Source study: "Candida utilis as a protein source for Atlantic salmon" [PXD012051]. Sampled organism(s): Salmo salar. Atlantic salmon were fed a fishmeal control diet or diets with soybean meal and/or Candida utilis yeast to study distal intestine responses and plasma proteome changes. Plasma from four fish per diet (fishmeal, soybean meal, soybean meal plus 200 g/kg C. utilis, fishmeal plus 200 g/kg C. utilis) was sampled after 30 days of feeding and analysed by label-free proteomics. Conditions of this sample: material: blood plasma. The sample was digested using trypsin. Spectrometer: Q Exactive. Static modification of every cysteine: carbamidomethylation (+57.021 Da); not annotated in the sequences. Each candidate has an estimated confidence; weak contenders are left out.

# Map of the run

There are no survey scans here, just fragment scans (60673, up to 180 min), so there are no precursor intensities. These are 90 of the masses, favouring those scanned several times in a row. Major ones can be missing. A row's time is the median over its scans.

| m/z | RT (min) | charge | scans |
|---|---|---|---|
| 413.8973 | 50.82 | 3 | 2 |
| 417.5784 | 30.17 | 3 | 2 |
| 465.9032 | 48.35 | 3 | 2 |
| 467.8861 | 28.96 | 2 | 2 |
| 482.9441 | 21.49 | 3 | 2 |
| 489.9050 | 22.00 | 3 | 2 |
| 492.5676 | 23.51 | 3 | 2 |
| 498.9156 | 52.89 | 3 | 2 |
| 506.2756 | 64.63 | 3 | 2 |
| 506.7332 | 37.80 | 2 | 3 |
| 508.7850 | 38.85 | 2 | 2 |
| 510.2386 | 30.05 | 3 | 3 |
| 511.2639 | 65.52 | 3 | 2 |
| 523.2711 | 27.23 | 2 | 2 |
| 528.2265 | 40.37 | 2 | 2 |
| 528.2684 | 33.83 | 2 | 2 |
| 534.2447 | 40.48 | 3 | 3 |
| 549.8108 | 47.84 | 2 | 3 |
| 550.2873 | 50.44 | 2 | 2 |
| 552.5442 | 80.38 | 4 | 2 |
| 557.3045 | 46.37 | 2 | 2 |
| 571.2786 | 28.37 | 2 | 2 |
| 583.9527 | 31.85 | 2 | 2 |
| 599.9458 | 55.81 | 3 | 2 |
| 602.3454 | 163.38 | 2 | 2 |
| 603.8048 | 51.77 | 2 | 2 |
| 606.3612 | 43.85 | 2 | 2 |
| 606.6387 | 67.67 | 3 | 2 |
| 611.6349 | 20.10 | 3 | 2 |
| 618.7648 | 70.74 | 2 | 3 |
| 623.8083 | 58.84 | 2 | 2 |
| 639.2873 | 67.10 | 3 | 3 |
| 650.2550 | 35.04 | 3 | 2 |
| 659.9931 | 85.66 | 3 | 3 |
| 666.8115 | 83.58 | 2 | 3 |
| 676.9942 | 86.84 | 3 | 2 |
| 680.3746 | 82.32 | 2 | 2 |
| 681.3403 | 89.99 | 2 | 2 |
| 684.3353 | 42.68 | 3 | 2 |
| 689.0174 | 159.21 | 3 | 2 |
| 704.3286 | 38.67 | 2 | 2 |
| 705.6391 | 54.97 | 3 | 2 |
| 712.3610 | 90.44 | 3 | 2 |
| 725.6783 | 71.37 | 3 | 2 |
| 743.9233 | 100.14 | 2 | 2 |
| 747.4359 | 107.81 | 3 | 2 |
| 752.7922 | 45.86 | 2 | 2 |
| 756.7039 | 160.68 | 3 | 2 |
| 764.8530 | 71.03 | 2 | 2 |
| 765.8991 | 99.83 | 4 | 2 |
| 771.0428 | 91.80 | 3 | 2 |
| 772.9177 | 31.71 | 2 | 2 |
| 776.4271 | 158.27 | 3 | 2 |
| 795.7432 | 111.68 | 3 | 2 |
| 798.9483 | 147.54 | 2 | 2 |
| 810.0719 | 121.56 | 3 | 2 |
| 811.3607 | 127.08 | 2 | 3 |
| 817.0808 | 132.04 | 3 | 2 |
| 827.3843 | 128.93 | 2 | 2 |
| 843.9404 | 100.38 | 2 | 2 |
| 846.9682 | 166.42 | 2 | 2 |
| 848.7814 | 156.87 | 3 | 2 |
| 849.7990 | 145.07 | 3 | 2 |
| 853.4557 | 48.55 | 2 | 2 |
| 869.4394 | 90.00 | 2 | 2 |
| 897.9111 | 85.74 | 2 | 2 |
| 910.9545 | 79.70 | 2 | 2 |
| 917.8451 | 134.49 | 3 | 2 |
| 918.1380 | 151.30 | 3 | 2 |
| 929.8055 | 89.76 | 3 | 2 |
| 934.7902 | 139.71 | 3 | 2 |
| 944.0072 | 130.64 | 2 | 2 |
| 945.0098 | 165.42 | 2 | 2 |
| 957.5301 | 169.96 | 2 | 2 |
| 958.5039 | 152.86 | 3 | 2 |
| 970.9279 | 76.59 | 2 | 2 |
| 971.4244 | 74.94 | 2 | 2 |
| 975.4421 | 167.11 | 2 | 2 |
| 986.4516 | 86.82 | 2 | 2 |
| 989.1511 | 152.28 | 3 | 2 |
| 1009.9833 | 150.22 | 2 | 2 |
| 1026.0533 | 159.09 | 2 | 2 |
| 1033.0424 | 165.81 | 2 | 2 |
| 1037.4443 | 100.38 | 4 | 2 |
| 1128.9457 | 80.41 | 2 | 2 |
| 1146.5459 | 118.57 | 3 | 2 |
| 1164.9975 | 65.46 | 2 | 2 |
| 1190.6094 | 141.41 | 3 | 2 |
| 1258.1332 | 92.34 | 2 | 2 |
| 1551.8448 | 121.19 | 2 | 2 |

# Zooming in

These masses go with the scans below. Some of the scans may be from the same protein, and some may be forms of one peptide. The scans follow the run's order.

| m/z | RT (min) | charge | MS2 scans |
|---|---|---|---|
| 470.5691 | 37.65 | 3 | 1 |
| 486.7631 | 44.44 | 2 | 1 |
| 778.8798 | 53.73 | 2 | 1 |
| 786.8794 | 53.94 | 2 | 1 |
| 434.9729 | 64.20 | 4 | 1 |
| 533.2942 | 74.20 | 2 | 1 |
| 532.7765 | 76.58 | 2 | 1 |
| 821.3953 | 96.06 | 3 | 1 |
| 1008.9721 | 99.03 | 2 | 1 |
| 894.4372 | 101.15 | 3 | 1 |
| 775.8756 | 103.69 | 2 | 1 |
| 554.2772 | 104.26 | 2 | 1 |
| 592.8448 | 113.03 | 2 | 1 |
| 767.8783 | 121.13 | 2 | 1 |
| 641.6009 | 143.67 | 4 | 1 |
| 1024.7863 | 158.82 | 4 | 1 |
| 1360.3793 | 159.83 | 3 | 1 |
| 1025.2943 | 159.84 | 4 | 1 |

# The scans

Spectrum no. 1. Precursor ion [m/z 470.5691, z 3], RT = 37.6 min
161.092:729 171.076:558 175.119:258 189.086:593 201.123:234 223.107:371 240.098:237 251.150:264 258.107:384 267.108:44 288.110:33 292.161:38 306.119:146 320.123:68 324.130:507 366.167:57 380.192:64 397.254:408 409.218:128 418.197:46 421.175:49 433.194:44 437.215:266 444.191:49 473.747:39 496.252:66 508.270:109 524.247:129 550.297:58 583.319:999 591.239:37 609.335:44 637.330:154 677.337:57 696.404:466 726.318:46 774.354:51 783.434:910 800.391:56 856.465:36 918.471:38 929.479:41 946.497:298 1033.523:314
Peak assignments:
m/z 397.254: y3 +HLK
m/z 583.319: y5 +GE
m/z 292.161: y5^2+
m/z 696.404: y6 +L
m/z 783.434: y7 +S
m/z 946.497: y8 +Y
m/z 473.747: y8^2+
m/z 1033.523: y9 +S
m/z 189.086: b2 +ST
m/z 929.479: y8-NH3
m/z 171.076: b2-H2O
m/z 258.107: b3-H2O
m/z 161.092: a2
m/z 201.123: int SL
m/z 251.150: int HL
m/z 267.108: int EH
m/z 306.119: int GEH-H2O
m/z 324.130: int GEH
m/z 380.192: int EHL
m/z 437.215: int LGEH
Candidate sequences:
- STSTSYSLGEHLK [almost certain, 99%]
Protein: Alpha-1-antitrypsin homolog (LOC106608112, A0A1S3SAE4)

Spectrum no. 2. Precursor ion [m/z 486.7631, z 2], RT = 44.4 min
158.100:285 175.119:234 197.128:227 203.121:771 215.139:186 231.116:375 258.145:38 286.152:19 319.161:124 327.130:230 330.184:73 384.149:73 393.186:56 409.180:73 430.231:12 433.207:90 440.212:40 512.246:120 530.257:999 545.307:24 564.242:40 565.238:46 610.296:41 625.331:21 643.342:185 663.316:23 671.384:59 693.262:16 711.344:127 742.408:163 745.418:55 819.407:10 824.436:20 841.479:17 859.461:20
Peak assignments:
m/z 319.161: y3 +DGK
m/z 433.207: y4 +N
m/z 530.257: y5 +P
m/z 643.342: y6 +L
m/z 742.408: y7 +V
m/z 841.479: y8 +V
m/z 231.116: b2 +MV
m/z 330.184: b3 +V
m/z 512.246: y5-H2O
m/z 625.331: y6-H2O
m/z 203.121: a2
m/z 327.130: int PND
m/z 384.149: int PNDG
m/z 440.212: int LPND
Candidate sequences:
- MVVLPNDGK [almost certain, 99%]
Protein: Alpha-1-antitrypsin homolog (LOC106608112, A0A1S3SAE4)

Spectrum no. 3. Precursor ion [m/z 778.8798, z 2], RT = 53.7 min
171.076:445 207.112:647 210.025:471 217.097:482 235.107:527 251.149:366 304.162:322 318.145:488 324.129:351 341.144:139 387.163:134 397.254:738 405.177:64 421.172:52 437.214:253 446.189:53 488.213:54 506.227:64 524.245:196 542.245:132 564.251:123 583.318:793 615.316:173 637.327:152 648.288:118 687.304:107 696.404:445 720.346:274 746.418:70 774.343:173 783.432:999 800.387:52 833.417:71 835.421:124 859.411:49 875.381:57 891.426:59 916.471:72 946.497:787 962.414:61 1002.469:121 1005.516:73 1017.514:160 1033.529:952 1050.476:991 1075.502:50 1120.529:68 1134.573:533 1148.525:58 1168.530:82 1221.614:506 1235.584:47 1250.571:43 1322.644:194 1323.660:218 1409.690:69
Against scan 1, this peptide measures about 147.06 Da heavier. The peaks in common include that scan's y3, y5, y6, y7, y8 and y9.
Peak assignments:
m/z 397.254: y3 +HLK
m/z 583.318: y5 +GE
m/z 696.404: y6 +L
m/z 783.432: y7 +S
m/z 946.497: y8 +Y
m/z 1033.529: y9 +S
m/z 1134.573: y10 +T
m/z 1221.614: y11 +S
m/z 1322.644: y12 +T
m/z 1409.690: y13 +S
m/z 235.107: b2 +FS
m/z 217.097: b2-H2O
m/z 318.145: b3-H2O
m/z 405.177: b4-H2O
m/z 506.227: b5-H2O
m/z 207.112: a2
m/z 251.149: int HL
m/z 324.129: int GEH
m/z 437.214: int LGEH
Candidate sequences:
- FSTSTSYSLGEHLK [almost certain, 99%]
Protein: Alpha-1-antitrypsin homolog (LOC106608112, A0A1S3SAE4)

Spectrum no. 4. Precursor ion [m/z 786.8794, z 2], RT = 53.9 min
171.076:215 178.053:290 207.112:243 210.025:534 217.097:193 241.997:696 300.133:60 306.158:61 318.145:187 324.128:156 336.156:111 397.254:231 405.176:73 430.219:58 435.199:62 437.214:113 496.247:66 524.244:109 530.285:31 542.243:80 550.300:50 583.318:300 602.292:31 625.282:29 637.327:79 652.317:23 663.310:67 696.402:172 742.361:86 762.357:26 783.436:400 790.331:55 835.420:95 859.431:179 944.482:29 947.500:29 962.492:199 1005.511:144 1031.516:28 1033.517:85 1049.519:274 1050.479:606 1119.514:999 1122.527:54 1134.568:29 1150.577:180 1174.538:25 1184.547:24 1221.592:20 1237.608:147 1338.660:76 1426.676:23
Peak assignments: none
Candidate sequences: unassigned

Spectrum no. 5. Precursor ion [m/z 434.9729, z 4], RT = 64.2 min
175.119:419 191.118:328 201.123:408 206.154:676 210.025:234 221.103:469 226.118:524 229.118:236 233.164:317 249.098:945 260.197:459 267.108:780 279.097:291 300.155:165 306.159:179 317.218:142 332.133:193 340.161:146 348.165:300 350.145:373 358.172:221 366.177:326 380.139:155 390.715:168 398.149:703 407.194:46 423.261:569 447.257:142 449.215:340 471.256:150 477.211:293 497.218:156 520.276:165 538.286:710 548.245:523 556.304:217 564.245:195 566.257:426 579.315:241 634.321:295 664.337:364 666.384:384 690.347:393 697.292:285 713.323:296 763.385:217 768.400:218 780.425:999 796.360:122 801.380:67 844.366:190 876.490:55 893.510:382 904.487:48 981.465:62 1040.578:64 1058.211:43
Peak assignments:
m/z 260.197: y2 +LK
m/z 423.261: y3 +Y
m/z 538.286: y4 +D
m/z 666.384: y5 +K
m/z 780.425: y6 +N
m/z 390.715: y6^2+
m/z 893.510: y7 +I
m/z 447.257: y7^2+
m/z 1040.578: y8 +F
m/z 398.149: b3 +MEH
m/z 497.218: b4 +V
m/z 697.292: b6 +EA
m/z 844.366: b7 +F
m/z 520.276: y4-H2O
m/z 876.490: y7-NH3
m/z 380.139: b3-H2O
m/z 300.155: int VEA
m/z 348.165: int EHV-H2O
m/z 358.172: int NKD
m/z 366.177: int EHV
m/z 407.194: int KDY
m/z 471.256: int INKD
Candidate sequences:
- MEHVEAFINKDYLK [almost certain, 99%]
Protein: Alpha-1-antitrypsin homolog (LOC106608112, A0A1S3SAE4)

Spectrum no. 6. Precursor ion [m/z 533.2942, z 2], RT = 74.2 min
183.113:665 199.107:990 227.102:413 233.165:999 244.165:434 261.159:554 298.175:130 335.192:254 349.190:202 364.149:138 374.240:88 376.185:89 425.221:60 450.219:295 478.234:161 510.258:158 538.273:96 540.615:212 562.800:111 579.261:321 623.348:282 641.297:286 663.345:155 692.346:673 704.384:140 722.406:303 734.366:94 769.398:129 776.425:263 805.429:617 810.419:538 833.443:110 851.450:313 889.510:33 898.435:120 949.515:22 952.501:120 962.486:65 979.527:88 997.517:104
Peak assignments:
m/z 335.192: y3 +STK
m/z 450.219: y4 +D
m/z 579.261: y5 +E
m/z 692.346: y6 +L
m/z 805.429: y7 +I
m/z 952.501: y8 +F
m/z 261.159: b2 +LF
m/z 374.240: b3 +I
m/z 233.165: a2
Candidate sequences:
- LFILEDSTK [almost certain, 99%]
Protein: Alpha-1-antitrypsin homolog (LOC106608112, A0A1S3SAE4)

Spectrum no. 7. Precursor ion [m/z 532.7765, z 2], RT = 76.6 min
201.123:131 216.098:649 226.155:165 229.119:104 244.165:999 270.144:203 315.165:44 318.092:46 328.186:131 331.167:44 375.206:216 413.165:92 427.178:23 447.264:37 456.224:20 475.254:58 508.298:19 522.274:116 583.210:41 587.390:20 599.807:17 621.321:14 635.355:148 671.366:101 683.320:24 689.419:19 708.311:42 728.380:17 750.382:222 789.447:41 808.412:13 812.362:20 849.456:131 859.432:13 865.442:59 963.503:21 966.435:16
Peak assignments:
m/z 244.165: y2 +PK
m/z 375.206: y3 +M
m/z 522.274: y4 +F
m/z 635.355: y5 +I
m/z 750.382: y6 +D
m/z 849.456: y7 +V
m/z 963.503: y8 +N
m/z 216.098: b2 +TN
m/z 315.165: b3 +V
m/z 226.155: y2-H2O
m/z 413.165: b4-NH3
m/z 201.123: int DI-CO
m/z 229.119: int DI
m/z 328.186: int VDI
m/z 475.254: int VDIF
Candidate sequences:
- TNVDIFMPK [almost certain, 99%]
Protein: Alpha-1-antitrypsin homolog (LOC106608112, A0A1S3SAE4)

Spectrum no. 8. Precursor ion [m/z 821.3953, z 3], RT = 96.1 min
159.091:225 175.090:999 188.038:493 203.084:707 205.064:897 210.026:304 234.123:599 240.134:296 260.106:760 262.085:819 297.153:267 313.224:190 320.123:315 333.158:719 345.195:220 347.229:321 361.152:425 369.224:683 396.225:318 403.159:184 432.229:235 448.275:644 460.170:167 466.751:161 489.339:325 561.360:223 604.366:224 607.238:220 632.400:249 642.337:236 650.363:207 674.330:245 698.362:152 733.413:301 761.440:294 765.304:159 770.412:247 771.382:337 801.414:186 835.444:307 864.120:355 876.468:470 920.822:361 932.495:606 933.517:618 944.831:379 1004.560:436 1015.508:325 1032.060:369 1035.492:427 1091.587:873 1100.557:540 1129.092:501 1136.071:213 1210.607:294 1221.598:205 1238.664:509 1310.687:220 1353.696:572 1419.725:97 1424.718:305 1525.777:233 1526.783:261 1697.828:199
Peak assignments:
m/z 489.339: y4
m/z 604.366: y5 +D
m/z 733.413: y6 +E
m/z 933.517: y8 +IS
m/z 1004.560: y9 +A
m/z 1091.587: y10 +S
m/z 1238.664: y11 +F
m/z 1353.696: y12 +D
m/z 1424.718: y13 +A
m/z 1525.777: y14 +T
m/z 1697.828: y16 +GD
m/z 205.064: b2 +GM[Oxidation]
m/z 262.085: b3 +G
m/z 361.152: b4 +V
m/z 297.153: b4-CH4SO
m/z 396.225: b5-CH4SO
m/z 333.158: a4
m/z 320.123: int FGD
m/z 1526.783: y14 isotope
Candidate sequences:
- GM[Oxidation]GVVSAFGDTADFSAISEDTKLK [almost certain, 99%]
Protein: Alpha-1-antitrypsin homolog (LOC106608112, A0A1S3SAE4)

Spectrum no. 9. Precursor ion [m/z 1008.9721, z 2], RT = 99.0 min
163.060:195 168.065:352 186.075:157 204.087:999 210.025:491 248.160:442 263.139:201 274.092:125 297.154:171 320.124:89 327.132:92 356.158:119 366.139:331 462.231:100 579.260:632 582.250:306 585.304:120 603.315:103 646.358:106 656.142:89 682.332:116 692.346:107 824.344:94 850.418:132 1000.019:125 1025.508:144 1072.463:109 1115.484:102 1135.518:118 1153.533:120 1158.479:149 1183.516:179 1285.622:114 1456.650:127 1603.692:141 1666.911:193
Peak assignments:
m/z 248.160: y2 +TK
m/z 579.260: y5 +SED
m/z 692.346: y6 +I
m/z 850.418: y8 +SA
m/z 1456.650: y14
m/z 1603.692: y15 +F
m/z 320.124: int FGD
Candidate sequences:
- GVVSAFGDTADFSAISEDTK [highly likely, 90%]
Protein: Alpha-1-antitrypsin homolog (LOC106608112, A0A1S3SAE4)

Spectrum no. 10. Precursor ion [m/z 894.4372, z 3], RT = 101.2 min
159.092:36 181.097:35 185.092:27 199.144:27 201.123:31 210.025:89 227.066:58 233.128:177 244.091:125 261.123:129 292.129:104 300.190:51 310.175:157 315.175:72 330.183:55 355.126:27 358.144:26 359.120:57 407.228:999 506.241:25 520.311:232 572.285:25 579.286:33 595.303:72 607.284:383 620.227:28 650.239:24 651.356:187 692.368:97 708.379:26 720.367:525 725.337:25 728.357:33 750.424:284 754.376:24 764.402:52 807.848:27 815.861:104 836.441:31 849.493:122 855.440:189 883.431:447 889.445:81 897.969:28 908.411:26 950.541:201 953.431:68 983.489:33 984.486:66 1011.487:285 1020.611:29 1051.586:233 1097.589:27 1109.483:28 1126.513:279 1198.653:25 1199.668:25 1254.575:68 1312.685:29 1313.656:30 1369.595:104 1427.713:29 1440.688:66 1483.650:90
Peak assignments:
m/z 310.175: y2 +YK
m/z 407.228: y3 +P
m/z 520.311: y4 +L
m/z 651.356: y5 +M
m/z 750.424: y6 +V
m/z 849.493: y7 +V
m/z 950.541: y8 +T
m/z 1051.586: y9 +T
m/z 1198.653: y10 +F
m/z 1312.685: y11 +N
m/z 1427.713: y12 +D
m/z 315.175: b3 +TGR
m/z 607.284: b5 +YE
m/z 720.367: b6 +L
m/z 883.431: b7 +Y
m/z 1011.487: b8 +Q
m/z 506.241: b8^2+
m/z 1126.513: b9 +D
m/z 1254.575: b10 +Q
m/z 1369.595: b11 +D
m/z 1483.650: b12 +N
m/z 815.861: b13^2+ +F
m/z 1109.483: b9-NH3
m/z 579.286: a5
m/z 692.368: a6
m/z 855.440: a7
m/z 983.489: a8
m/z 199.144: int VV
m/z 201.123: int TV
m/z 233.128: int PY-CO
m/z 244.091: int QD
m/z 261.123: int PY
m/z 292.129: int YQ
m/z 300.190: int TVV
m/z 330.183: int VVM
m/z 359.120: int DQD
Candidate sequences:
- TGRYELYQDQDNFTTVVMLPYK [almost certain, 99%]
Protein: Alpha-1-antitrypsin homolog (LOC106608112, A0A1S3SAE4)

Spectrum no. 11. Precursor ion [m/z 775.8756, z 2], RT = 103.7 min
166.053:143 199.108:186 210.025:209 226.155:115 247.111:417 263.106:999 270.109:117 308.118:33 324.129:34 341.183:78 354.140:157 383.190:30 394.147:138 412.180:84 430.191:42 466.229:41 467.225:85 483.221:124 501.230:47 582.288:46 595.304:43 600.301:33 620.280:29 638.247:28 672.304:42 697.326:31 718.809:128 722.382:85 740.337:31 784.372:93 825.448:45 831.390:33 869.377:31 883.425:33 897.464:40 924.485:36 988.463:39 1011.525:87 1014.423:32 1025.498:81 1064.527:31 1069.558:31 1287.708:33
Peak assignments:
m/z 166.053: y1 +M[Oxidation]
m/z 263.106: y2 +P
m/z 394.147: y3 +M
m/z 430.191: b5
m/z 501.230: b6 +A
m/z 600.301: b7 +V
m/z 199.108: y2-CH4SO
m/z 270.109: b3-H2O
m/z 412.180: b5-H2O
m/z 483.221: b6-H2O
m/z 582.288: b7-H2O
m/z 897.464: b10-H2O
Candidate sequences:
- GTEAAAVTTIEIMPM[Oxidation] [more likely than not, 75%]
- GTEAAAVTTIEIM[Oxidation]PM [less likely, 15%]
Same sequence; the site is what is uncertain.
Protein: Alpha-1-antitrypsin homolog (LOC106608112, A0A1S3SAE4)

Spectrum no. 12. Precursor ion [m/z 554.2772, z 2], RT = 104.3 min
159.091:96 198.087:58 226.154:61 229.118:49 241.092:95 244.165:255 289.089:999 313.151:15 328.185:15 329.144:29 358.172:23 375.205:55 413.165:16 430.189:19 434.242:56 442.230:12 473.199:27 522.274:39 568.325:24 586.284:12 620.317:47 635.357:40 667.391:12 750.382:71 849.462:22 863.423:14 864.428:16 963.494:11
Compared with scan 7, this peptide measures about 43.00 Da heavier. Shared peaks include scan 7's y2, y3, y4, y5, y6 and y8. Shifted by that mass: scan 7's b3 to 358.172.
Peak assignments:
m/z 244.165: y2 +PK
m/z 375.205: y3 +M
m/z 522.274: y4 +F
m/z 635.357: y5 +I
m/z 750.382: y6 +D
m/z 963.494: y8 +NV
m/z 358.172: b3 +[Carbamyl]-TNV
m/z 473.199: b4 +D
m/z 586.284: b5 +I
m/z 226.154: y2-H2O
m/z 241.092: b2-H2O
m/z 328.185: int VDI
m/z 329.144: int NVD
m/z 442.230: int NVDI
Candidate sequences:
- [Carbamyl]-TNVDIFMPK [highly likely, 90%]
Protein: Alpha-1-antitrypsin homolog (LOC106608112, A0A1S3SAE4)

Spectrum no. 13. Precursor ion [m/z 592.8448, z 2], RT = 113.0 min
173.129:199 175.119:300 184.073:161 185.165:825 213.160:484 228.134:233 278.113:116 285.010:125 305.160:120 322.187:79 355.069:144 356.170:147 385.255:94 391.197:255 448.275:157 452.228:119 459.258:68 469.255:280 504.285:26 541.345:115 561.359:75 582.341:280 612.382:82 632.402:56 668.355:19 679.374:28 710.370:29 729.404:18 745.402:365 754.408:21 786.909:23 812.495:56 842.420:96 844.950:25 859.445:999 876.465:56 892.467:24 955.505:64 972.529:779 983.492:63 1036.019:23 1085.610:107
Peak assignments:
m/z 175.119: y1 +R
m/z 322.187: y2 +F
m/z 469.255: y3 +F
m/z 582.341: y4 +I
m/z 745.402: y5 +Y
m/z 859.445: y6 +N
m/z 972.529: y7 +I
m/z 1085.610: y8 +L
m/z 213.160: b2 +VL
m/z 305.160: y2-NH3
m/z 452.228: y3-NH3
m/z 842.420: y6-NH3
m/z 955.505: y7-NH3
m/z 185.165: a2
m/z 228.134: int IN
m/z 278.113: int NY
m/z 391.197: int INY
m/z 504.285: int LINY
Candidate sequences:
- VLINYIFFR [almost certain, 99%]
Protein: Alpha-1-antitrypsin homolog (LOC106608112, A0A1S3SAE4)

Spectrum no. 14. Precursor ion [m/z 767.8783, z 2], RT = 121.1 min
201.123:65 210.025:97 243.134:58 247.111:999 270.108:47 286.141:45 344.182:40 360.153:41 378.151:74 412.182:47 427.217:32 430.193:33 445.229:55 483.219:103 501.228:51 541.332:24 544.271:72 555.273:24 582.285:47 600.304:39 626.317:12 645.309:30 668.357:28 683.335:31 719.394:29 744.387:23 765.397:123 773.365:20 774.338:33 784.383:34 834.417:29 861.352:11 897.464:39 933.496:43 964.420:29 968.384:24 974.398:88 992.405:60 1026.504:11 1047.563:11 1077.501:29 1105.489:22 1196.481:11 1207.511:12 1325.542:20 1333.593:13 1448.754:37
Peak assignments:
m/z 247.111: y2 +PM
m/z 378.151: y3 +M
m/z 834.417: y7
m/z 430.193: b5
m/z 501.228: b6 +A
m/z 600.304: b7 +V
m/z 270.108: b3-H2O
m/z 412.182: b5-H2O
m/z 483.219: b6-H2O
m/z 582.285: b7-H2O
m/z 683.335: b8-H2O
m/z 784.383: b9-H2O
m/z 897.464: b10-H2O
m/z 1026.504: b11-H2O
m/z 201.123: int VT
m/z 243.134: int IE
m/z 344.182: int TIE
m/z 445.229: int TTIE
Candidate sequences:
- GTEAAAVTTIEIMPM [highly likely, 90%]
Protein: Alpha-1-antitrypsin homolog (LOC106608112, A0A1S3SAE4)

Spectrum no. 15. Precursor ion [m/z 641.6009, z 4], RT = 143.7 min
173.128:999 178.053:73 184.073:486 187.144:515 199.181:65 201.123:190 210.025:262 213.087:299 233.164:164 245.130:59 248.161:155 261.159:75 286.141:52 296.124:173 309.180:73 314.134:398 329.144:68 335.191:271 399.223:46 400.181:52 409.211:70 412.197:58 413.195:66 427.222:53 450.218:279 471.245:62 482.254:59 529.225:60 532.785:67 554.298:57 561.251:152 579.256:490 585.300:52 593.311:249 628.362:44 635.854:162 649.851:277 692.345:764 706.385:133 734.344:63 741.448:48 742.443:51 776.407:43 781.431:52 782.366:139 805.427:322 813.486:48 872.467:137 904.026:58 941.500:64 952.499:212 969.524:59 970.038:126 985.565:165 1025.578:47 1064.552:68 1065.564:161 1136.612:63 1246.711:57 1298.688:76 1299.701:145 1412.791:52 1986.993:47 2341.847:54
Compared with scan 6, the neutral mass is about 1497.80 Da heavier. Shared peaks include scan 6's y3, y4, y5, y6, y7 and y8.
Peak assignments:
m/z 248.161: y2 +TK
m/z 335.191: y3 +S
m/z 450.218: y4 +D
m/z 579.256: y5 +E
m/z 692.345: y6 +L
m/z 805.427: y7 +I
m/z 952.499: y8 +F
m/z 1065.564: y9 +L
m/z 1025.578: y17^2+
m/z 201.123: b2 +SL
m/z 413.195: b4 +PD
m/z 561.251: y5-H2O
m/z 781.431: y13-NH3^2+
m/z 173.128: a2
m/z 213.087: int PD
m/z 233.164: int FL-CO
m/z 245.130: int IM
m/z 261.159: int FL
m/z 296.124: int PDT-H2O
m/z 314.134: int PDT
m/z 471.245: int ILED
Candidate sequences:
- SLPDTIMLNRPFLLFILEDSTK [almost certain, 99%]
Protein: Alpha-1-antitrypsin homolog (LOC106608112, A0A1S3SAE4)

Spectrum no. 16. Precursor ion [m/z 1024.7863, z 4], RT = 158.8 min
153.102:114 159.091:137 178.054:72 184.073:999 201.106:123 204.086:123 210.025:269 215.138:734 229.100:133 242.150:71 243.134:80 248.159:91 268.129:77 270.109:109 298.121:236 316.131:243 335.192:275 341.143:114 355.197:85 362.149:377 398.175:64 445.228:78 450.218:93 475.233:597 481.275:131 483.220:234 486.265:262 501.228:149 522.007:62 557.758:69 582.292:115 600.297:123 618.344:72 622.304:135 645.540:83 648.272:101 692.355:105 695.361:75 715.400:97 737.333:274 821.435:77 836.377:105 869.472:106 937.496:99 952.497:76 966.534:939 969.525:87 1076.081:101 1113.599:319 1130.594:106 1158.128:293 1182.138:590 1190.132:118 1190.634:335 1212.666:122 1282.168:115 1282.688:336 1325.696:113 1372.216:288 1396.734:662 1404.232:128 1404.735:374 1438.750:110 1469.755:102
Peak assignments:
m/z 248.159: y2 +TK
m/z 335.192: y3 +S
m/z 450.218: y4 +D
m/z 952.497: y8
m/z 1076.081: y18^2+
m/z 1182.138: y20^2+ +PD
m/z 1404.232: y24^2+
m/z 1469.755: y25^2+ +M
m/z 501.228: b6
m/z 600.297: b7 +V
m/z 270.109: b3-H2O
m/z 341.143: b4-H2O
m/z 483.220: b6-H2O
m/z 582.292: b7-H2O
m/z 1404.735: y24^2+ isotope
Candidate sequences:
- GTEAAAVTTIEIMPM[Oxidation]SLPDTIMLNRPFLLFILEDSTK isolated at M+1 [more likely than not, 70%]
- GTEAAAVTTIEIMPMSLPDTIM[Oxidation]LNRPFLLFILEDSTK isolated at M+1 [less likely, 10%]
- anything else [less likely, 20%]
Same sequence; the site is what is uncertain.
Protein: Alpha-1-antitrypsin homolog (LOC106608112, A0A1S3SAE4), if the peptide is right

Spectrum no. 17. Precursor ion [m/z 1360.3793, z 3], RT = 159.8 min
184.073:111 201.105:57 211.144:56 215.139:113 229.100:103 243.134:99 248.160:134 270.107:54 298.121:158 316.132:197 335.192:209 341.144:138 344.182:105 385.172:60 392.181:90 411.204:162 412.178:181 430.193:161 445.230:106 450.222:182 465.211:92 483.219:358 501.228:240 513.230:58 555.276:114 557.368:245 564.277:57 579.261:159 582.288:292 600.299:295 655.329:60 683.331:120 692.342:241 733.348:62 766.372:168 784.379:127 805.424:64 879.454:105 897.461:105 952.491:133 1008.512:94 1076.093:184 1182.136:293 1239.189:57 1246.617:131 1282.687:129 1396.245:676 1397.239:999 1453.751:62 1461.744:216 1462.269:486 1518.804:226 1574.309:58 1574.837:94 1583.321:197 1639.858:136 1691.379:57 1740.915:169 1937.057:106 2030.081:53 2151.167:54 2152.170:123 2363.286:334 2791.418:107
Relative to scan 15, the neutral mass is about 1515.74 Da heavier. The peaks in common include scan 15's y2, y3, y4, y5, y6, y7 and y8.
Peak assignments:
m/z 248.160: y2 +TK
m/z 335.192: y3 +S
m/z 450.222: y4 +D
m/z 579.261: y5 +E
m/z 692.342: y6 +L
m/z 805.424: y7 +I
m/z 952.491: y8 +F
m/z 1937.057: y16
m/z 2151.167: y18 +TI
m/z 1076.093: y18^2+
m/z 2363.286: y20 +PD
m/z 1182.136: y20^2+
m/z 1396.245: y24^2+
m/z 1461.744: y25^2+ +M
m/z 430.193: b5
m/z 501.228: b6 +A
m/z 600.299: b7 +V
m/z 1574.309: y27-NH3^2+
m/z 270.107: b3-H2O
m/z 341.144: b4-H2O
m/z 412.178: b5-H2O
m/z 483.219: b6-H2O
m/z 582.288: b7-H2O
m/z 683.331: b8-H2O
m/z 784.379: b9-H2O
m/z 897.461: b10-H2O
m/z 201.105: int MP-CO
m/z 211.144: int LP
m/z 215.139: int TI
m/z 229.100: int MP
m/z 243.134: int IE
m/z 298.121: int PMS-H2O
m/z 316.132: int PMS
m/z 344.182: int TIE
m/z 445.230: int TTIE
m/z 2152.170: y18 isotope
Candidate sequences:
- GTEAAAVTTIEIMPMSLPDTIMLNRPFLLFILEDSTK [highly likely, 90%]
Protein: Alpha-1-antitrypsin homolog (LOC106608112, A0A1S3SAE4)

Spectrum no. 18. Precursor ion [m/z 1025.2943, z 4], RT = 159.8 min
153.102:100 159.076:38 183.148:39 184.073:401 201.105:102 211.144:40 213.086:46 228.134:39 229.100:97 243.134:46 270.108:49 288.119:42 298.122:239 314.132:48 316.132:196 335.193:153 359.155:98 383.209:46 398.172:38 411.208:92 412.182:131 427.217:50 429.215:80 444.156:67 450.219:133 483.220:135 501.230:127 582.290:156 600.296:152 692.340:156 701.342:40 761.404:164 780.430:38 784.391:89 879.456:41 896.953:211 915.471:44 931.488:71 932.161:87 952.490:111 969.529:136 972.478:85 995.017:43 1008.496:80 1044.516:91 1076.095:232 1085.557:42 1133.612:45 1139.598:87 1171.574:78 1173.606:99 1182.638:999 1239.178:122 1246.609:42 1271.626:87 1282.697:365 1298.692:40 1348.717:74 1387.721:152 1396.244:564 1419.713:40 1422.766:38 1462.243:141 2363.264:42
Peak assignments:
m/z 335.193: y3 +STK
m/z 450.219: y4 +D
m/z 692.340: y6 +LE
m/z 952.490: y8 +FI
m/z 1422.766: y12
m/z 1076.095: y18^2+
m/z 1133.612: y19^2+ +D
m/z 2363.264: y20 +P
m/z 1396.244: y24^2+
m/z 159.076: b2 +GT
m/z 288.119: b3 +E
m/z 359.155: b4 +A
m/z 501.230: b6 +AA
m/z 600.296: b7 +V
m/z 701.342: b8 +T
m/z 915.471: b10 +TI
m/z 1044.516: b11 +E
m/z 1173.606: y20-NH3^2+
m/z 1387.721: y24-NH3^2+
m/z 270.108: b3-H2O
m/z 412.182: b5-H2O
m/z 483.220: b6-H2O
m/z 582.290: b7-H2O
m/z 784.391: b9-H2O
m/z 1139.598: b12-H2O
m/z 298.122: int PMS-H2O
m/z 314.132: int PDT
m/z 316.132: int PMS
m/z 427.217: int LPDT
m/z 429.215: int PMSL
Candidate sequences:
- GTEAAAVTTIEIM[Oxidation]PMSLPDTIMLNRPFLLFILEDSTK isolated at M+3 [highly likely, 85%]
- anything else [less likely, 15%]
Protein: Alpha-1-antitrypsin homolog (LOC106608112, A0A1S3SAE4)

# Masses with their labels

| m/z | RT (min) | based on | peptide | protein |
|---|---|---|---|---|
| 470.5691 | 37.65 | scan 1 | STSTSYSLGEHLK | Alpha-1-antitrypsin homolog (A0A1S3SAE4) |
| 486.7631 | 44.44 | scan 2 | MVVLPNDGK | Alpha-1-antitrypsin homolog (A0A1S3SAE4) |
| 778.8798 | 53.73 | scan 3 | FSTSTSYSLGEHLK | Alpha-1-antitrypsin homolog (A0A1S3SAE4) |
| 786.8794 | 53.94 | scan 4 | unknown | - |
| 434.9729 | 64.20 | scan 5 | MEHVEAFINKDYLK | Alpha-1-antitrypsin homolog (A0A1S3SAE4) |
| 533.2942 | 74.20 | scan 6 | LFILEDSTK | Alpha-1-antitrypsin homolog (A0A1S3SAE4) |
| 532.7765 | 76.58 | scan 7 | TNVDIFMPK | Alpha-1-antitrypsin homolog (A0A1S3SAE4) |
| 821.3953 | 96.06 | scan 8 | GM[Oxidation]GVVSAFGDTADFSAISEDTKLK | Alpha-1-antitrypsin homolog (A0A1S3SAE4) |
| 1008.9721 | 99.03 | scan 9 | GVVSAFGDTADFSAISEDTK | Alpha-1-antitrypsin homolog (A0A1S3SAE4) |
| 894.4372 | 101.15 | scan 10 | TGRYELYQDQDNFTTVVMLPYK | Alpha-1-antitrypsin homolog (A0A1S3SAE4) |
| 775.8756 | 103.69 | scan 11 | GTEAAAVTTIEIMPM[Oxidation] (site uncertain) | Alpha-1-antitrypsin homolog (A0A1S3SAE4) |
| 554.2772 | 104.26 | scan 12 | [Carbamyl]-TNVDIFMPK | Alpha-1-antitrypsin homolog (A0A1S3SAE4) |
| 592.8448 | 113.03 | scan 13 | VLINYIFFR | Alpha-1-antitrypsin homolog (A0A1S3SAE4) |
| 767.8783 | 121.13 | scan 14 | GTEAAAVTTIEIMPM | Alpha-1-antitrypsin homolog (A0A1S3SAE4) |
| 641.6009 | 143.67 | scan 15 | SLPDTIMLNRPFLLFILEDSTK | Alpha-1-antitrypsin homolog (A0A1S3SAE4) |
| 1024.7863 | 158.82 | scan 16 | GTEAAAVTTIEIMPM[Oxidation]SLPDTIMLNRPFLLFILEDSTK isolated at M+1 (uncertain) | Alpha-1-antitrypsin homolog (A0A1S3SAE4), if the peptide is right |
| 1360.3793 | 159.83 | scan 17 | GTEAAAVTTIEIMPMSLPDTIMLNRPFLLFILEDSTK | Alpha-1-antitrypsin homolog (A0A1S3SAE4) |
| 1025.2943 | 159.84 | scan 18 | GTEAAAVTTIEIM[Oxidation]PMSLPDTIMLNRPFLLFILEDSTK isolated at M+3 | Alpha-1-antitrypsin homolog (A0A1S3SAE4) |

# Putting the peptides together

- Scans 1, 2, 3, 5, 6, 7, 8, 9, 10, 11, 12, 13, 14, 15, 17 and 18: 13 peptides of Alpha-1-antitrypsin homolog (LOC106608112, A0A1S3SAE4). These scans cover residues 215-223, 256-277, 283-305, 314-360 and 376-412 of its 426 residues. Scan 16 may belong here too.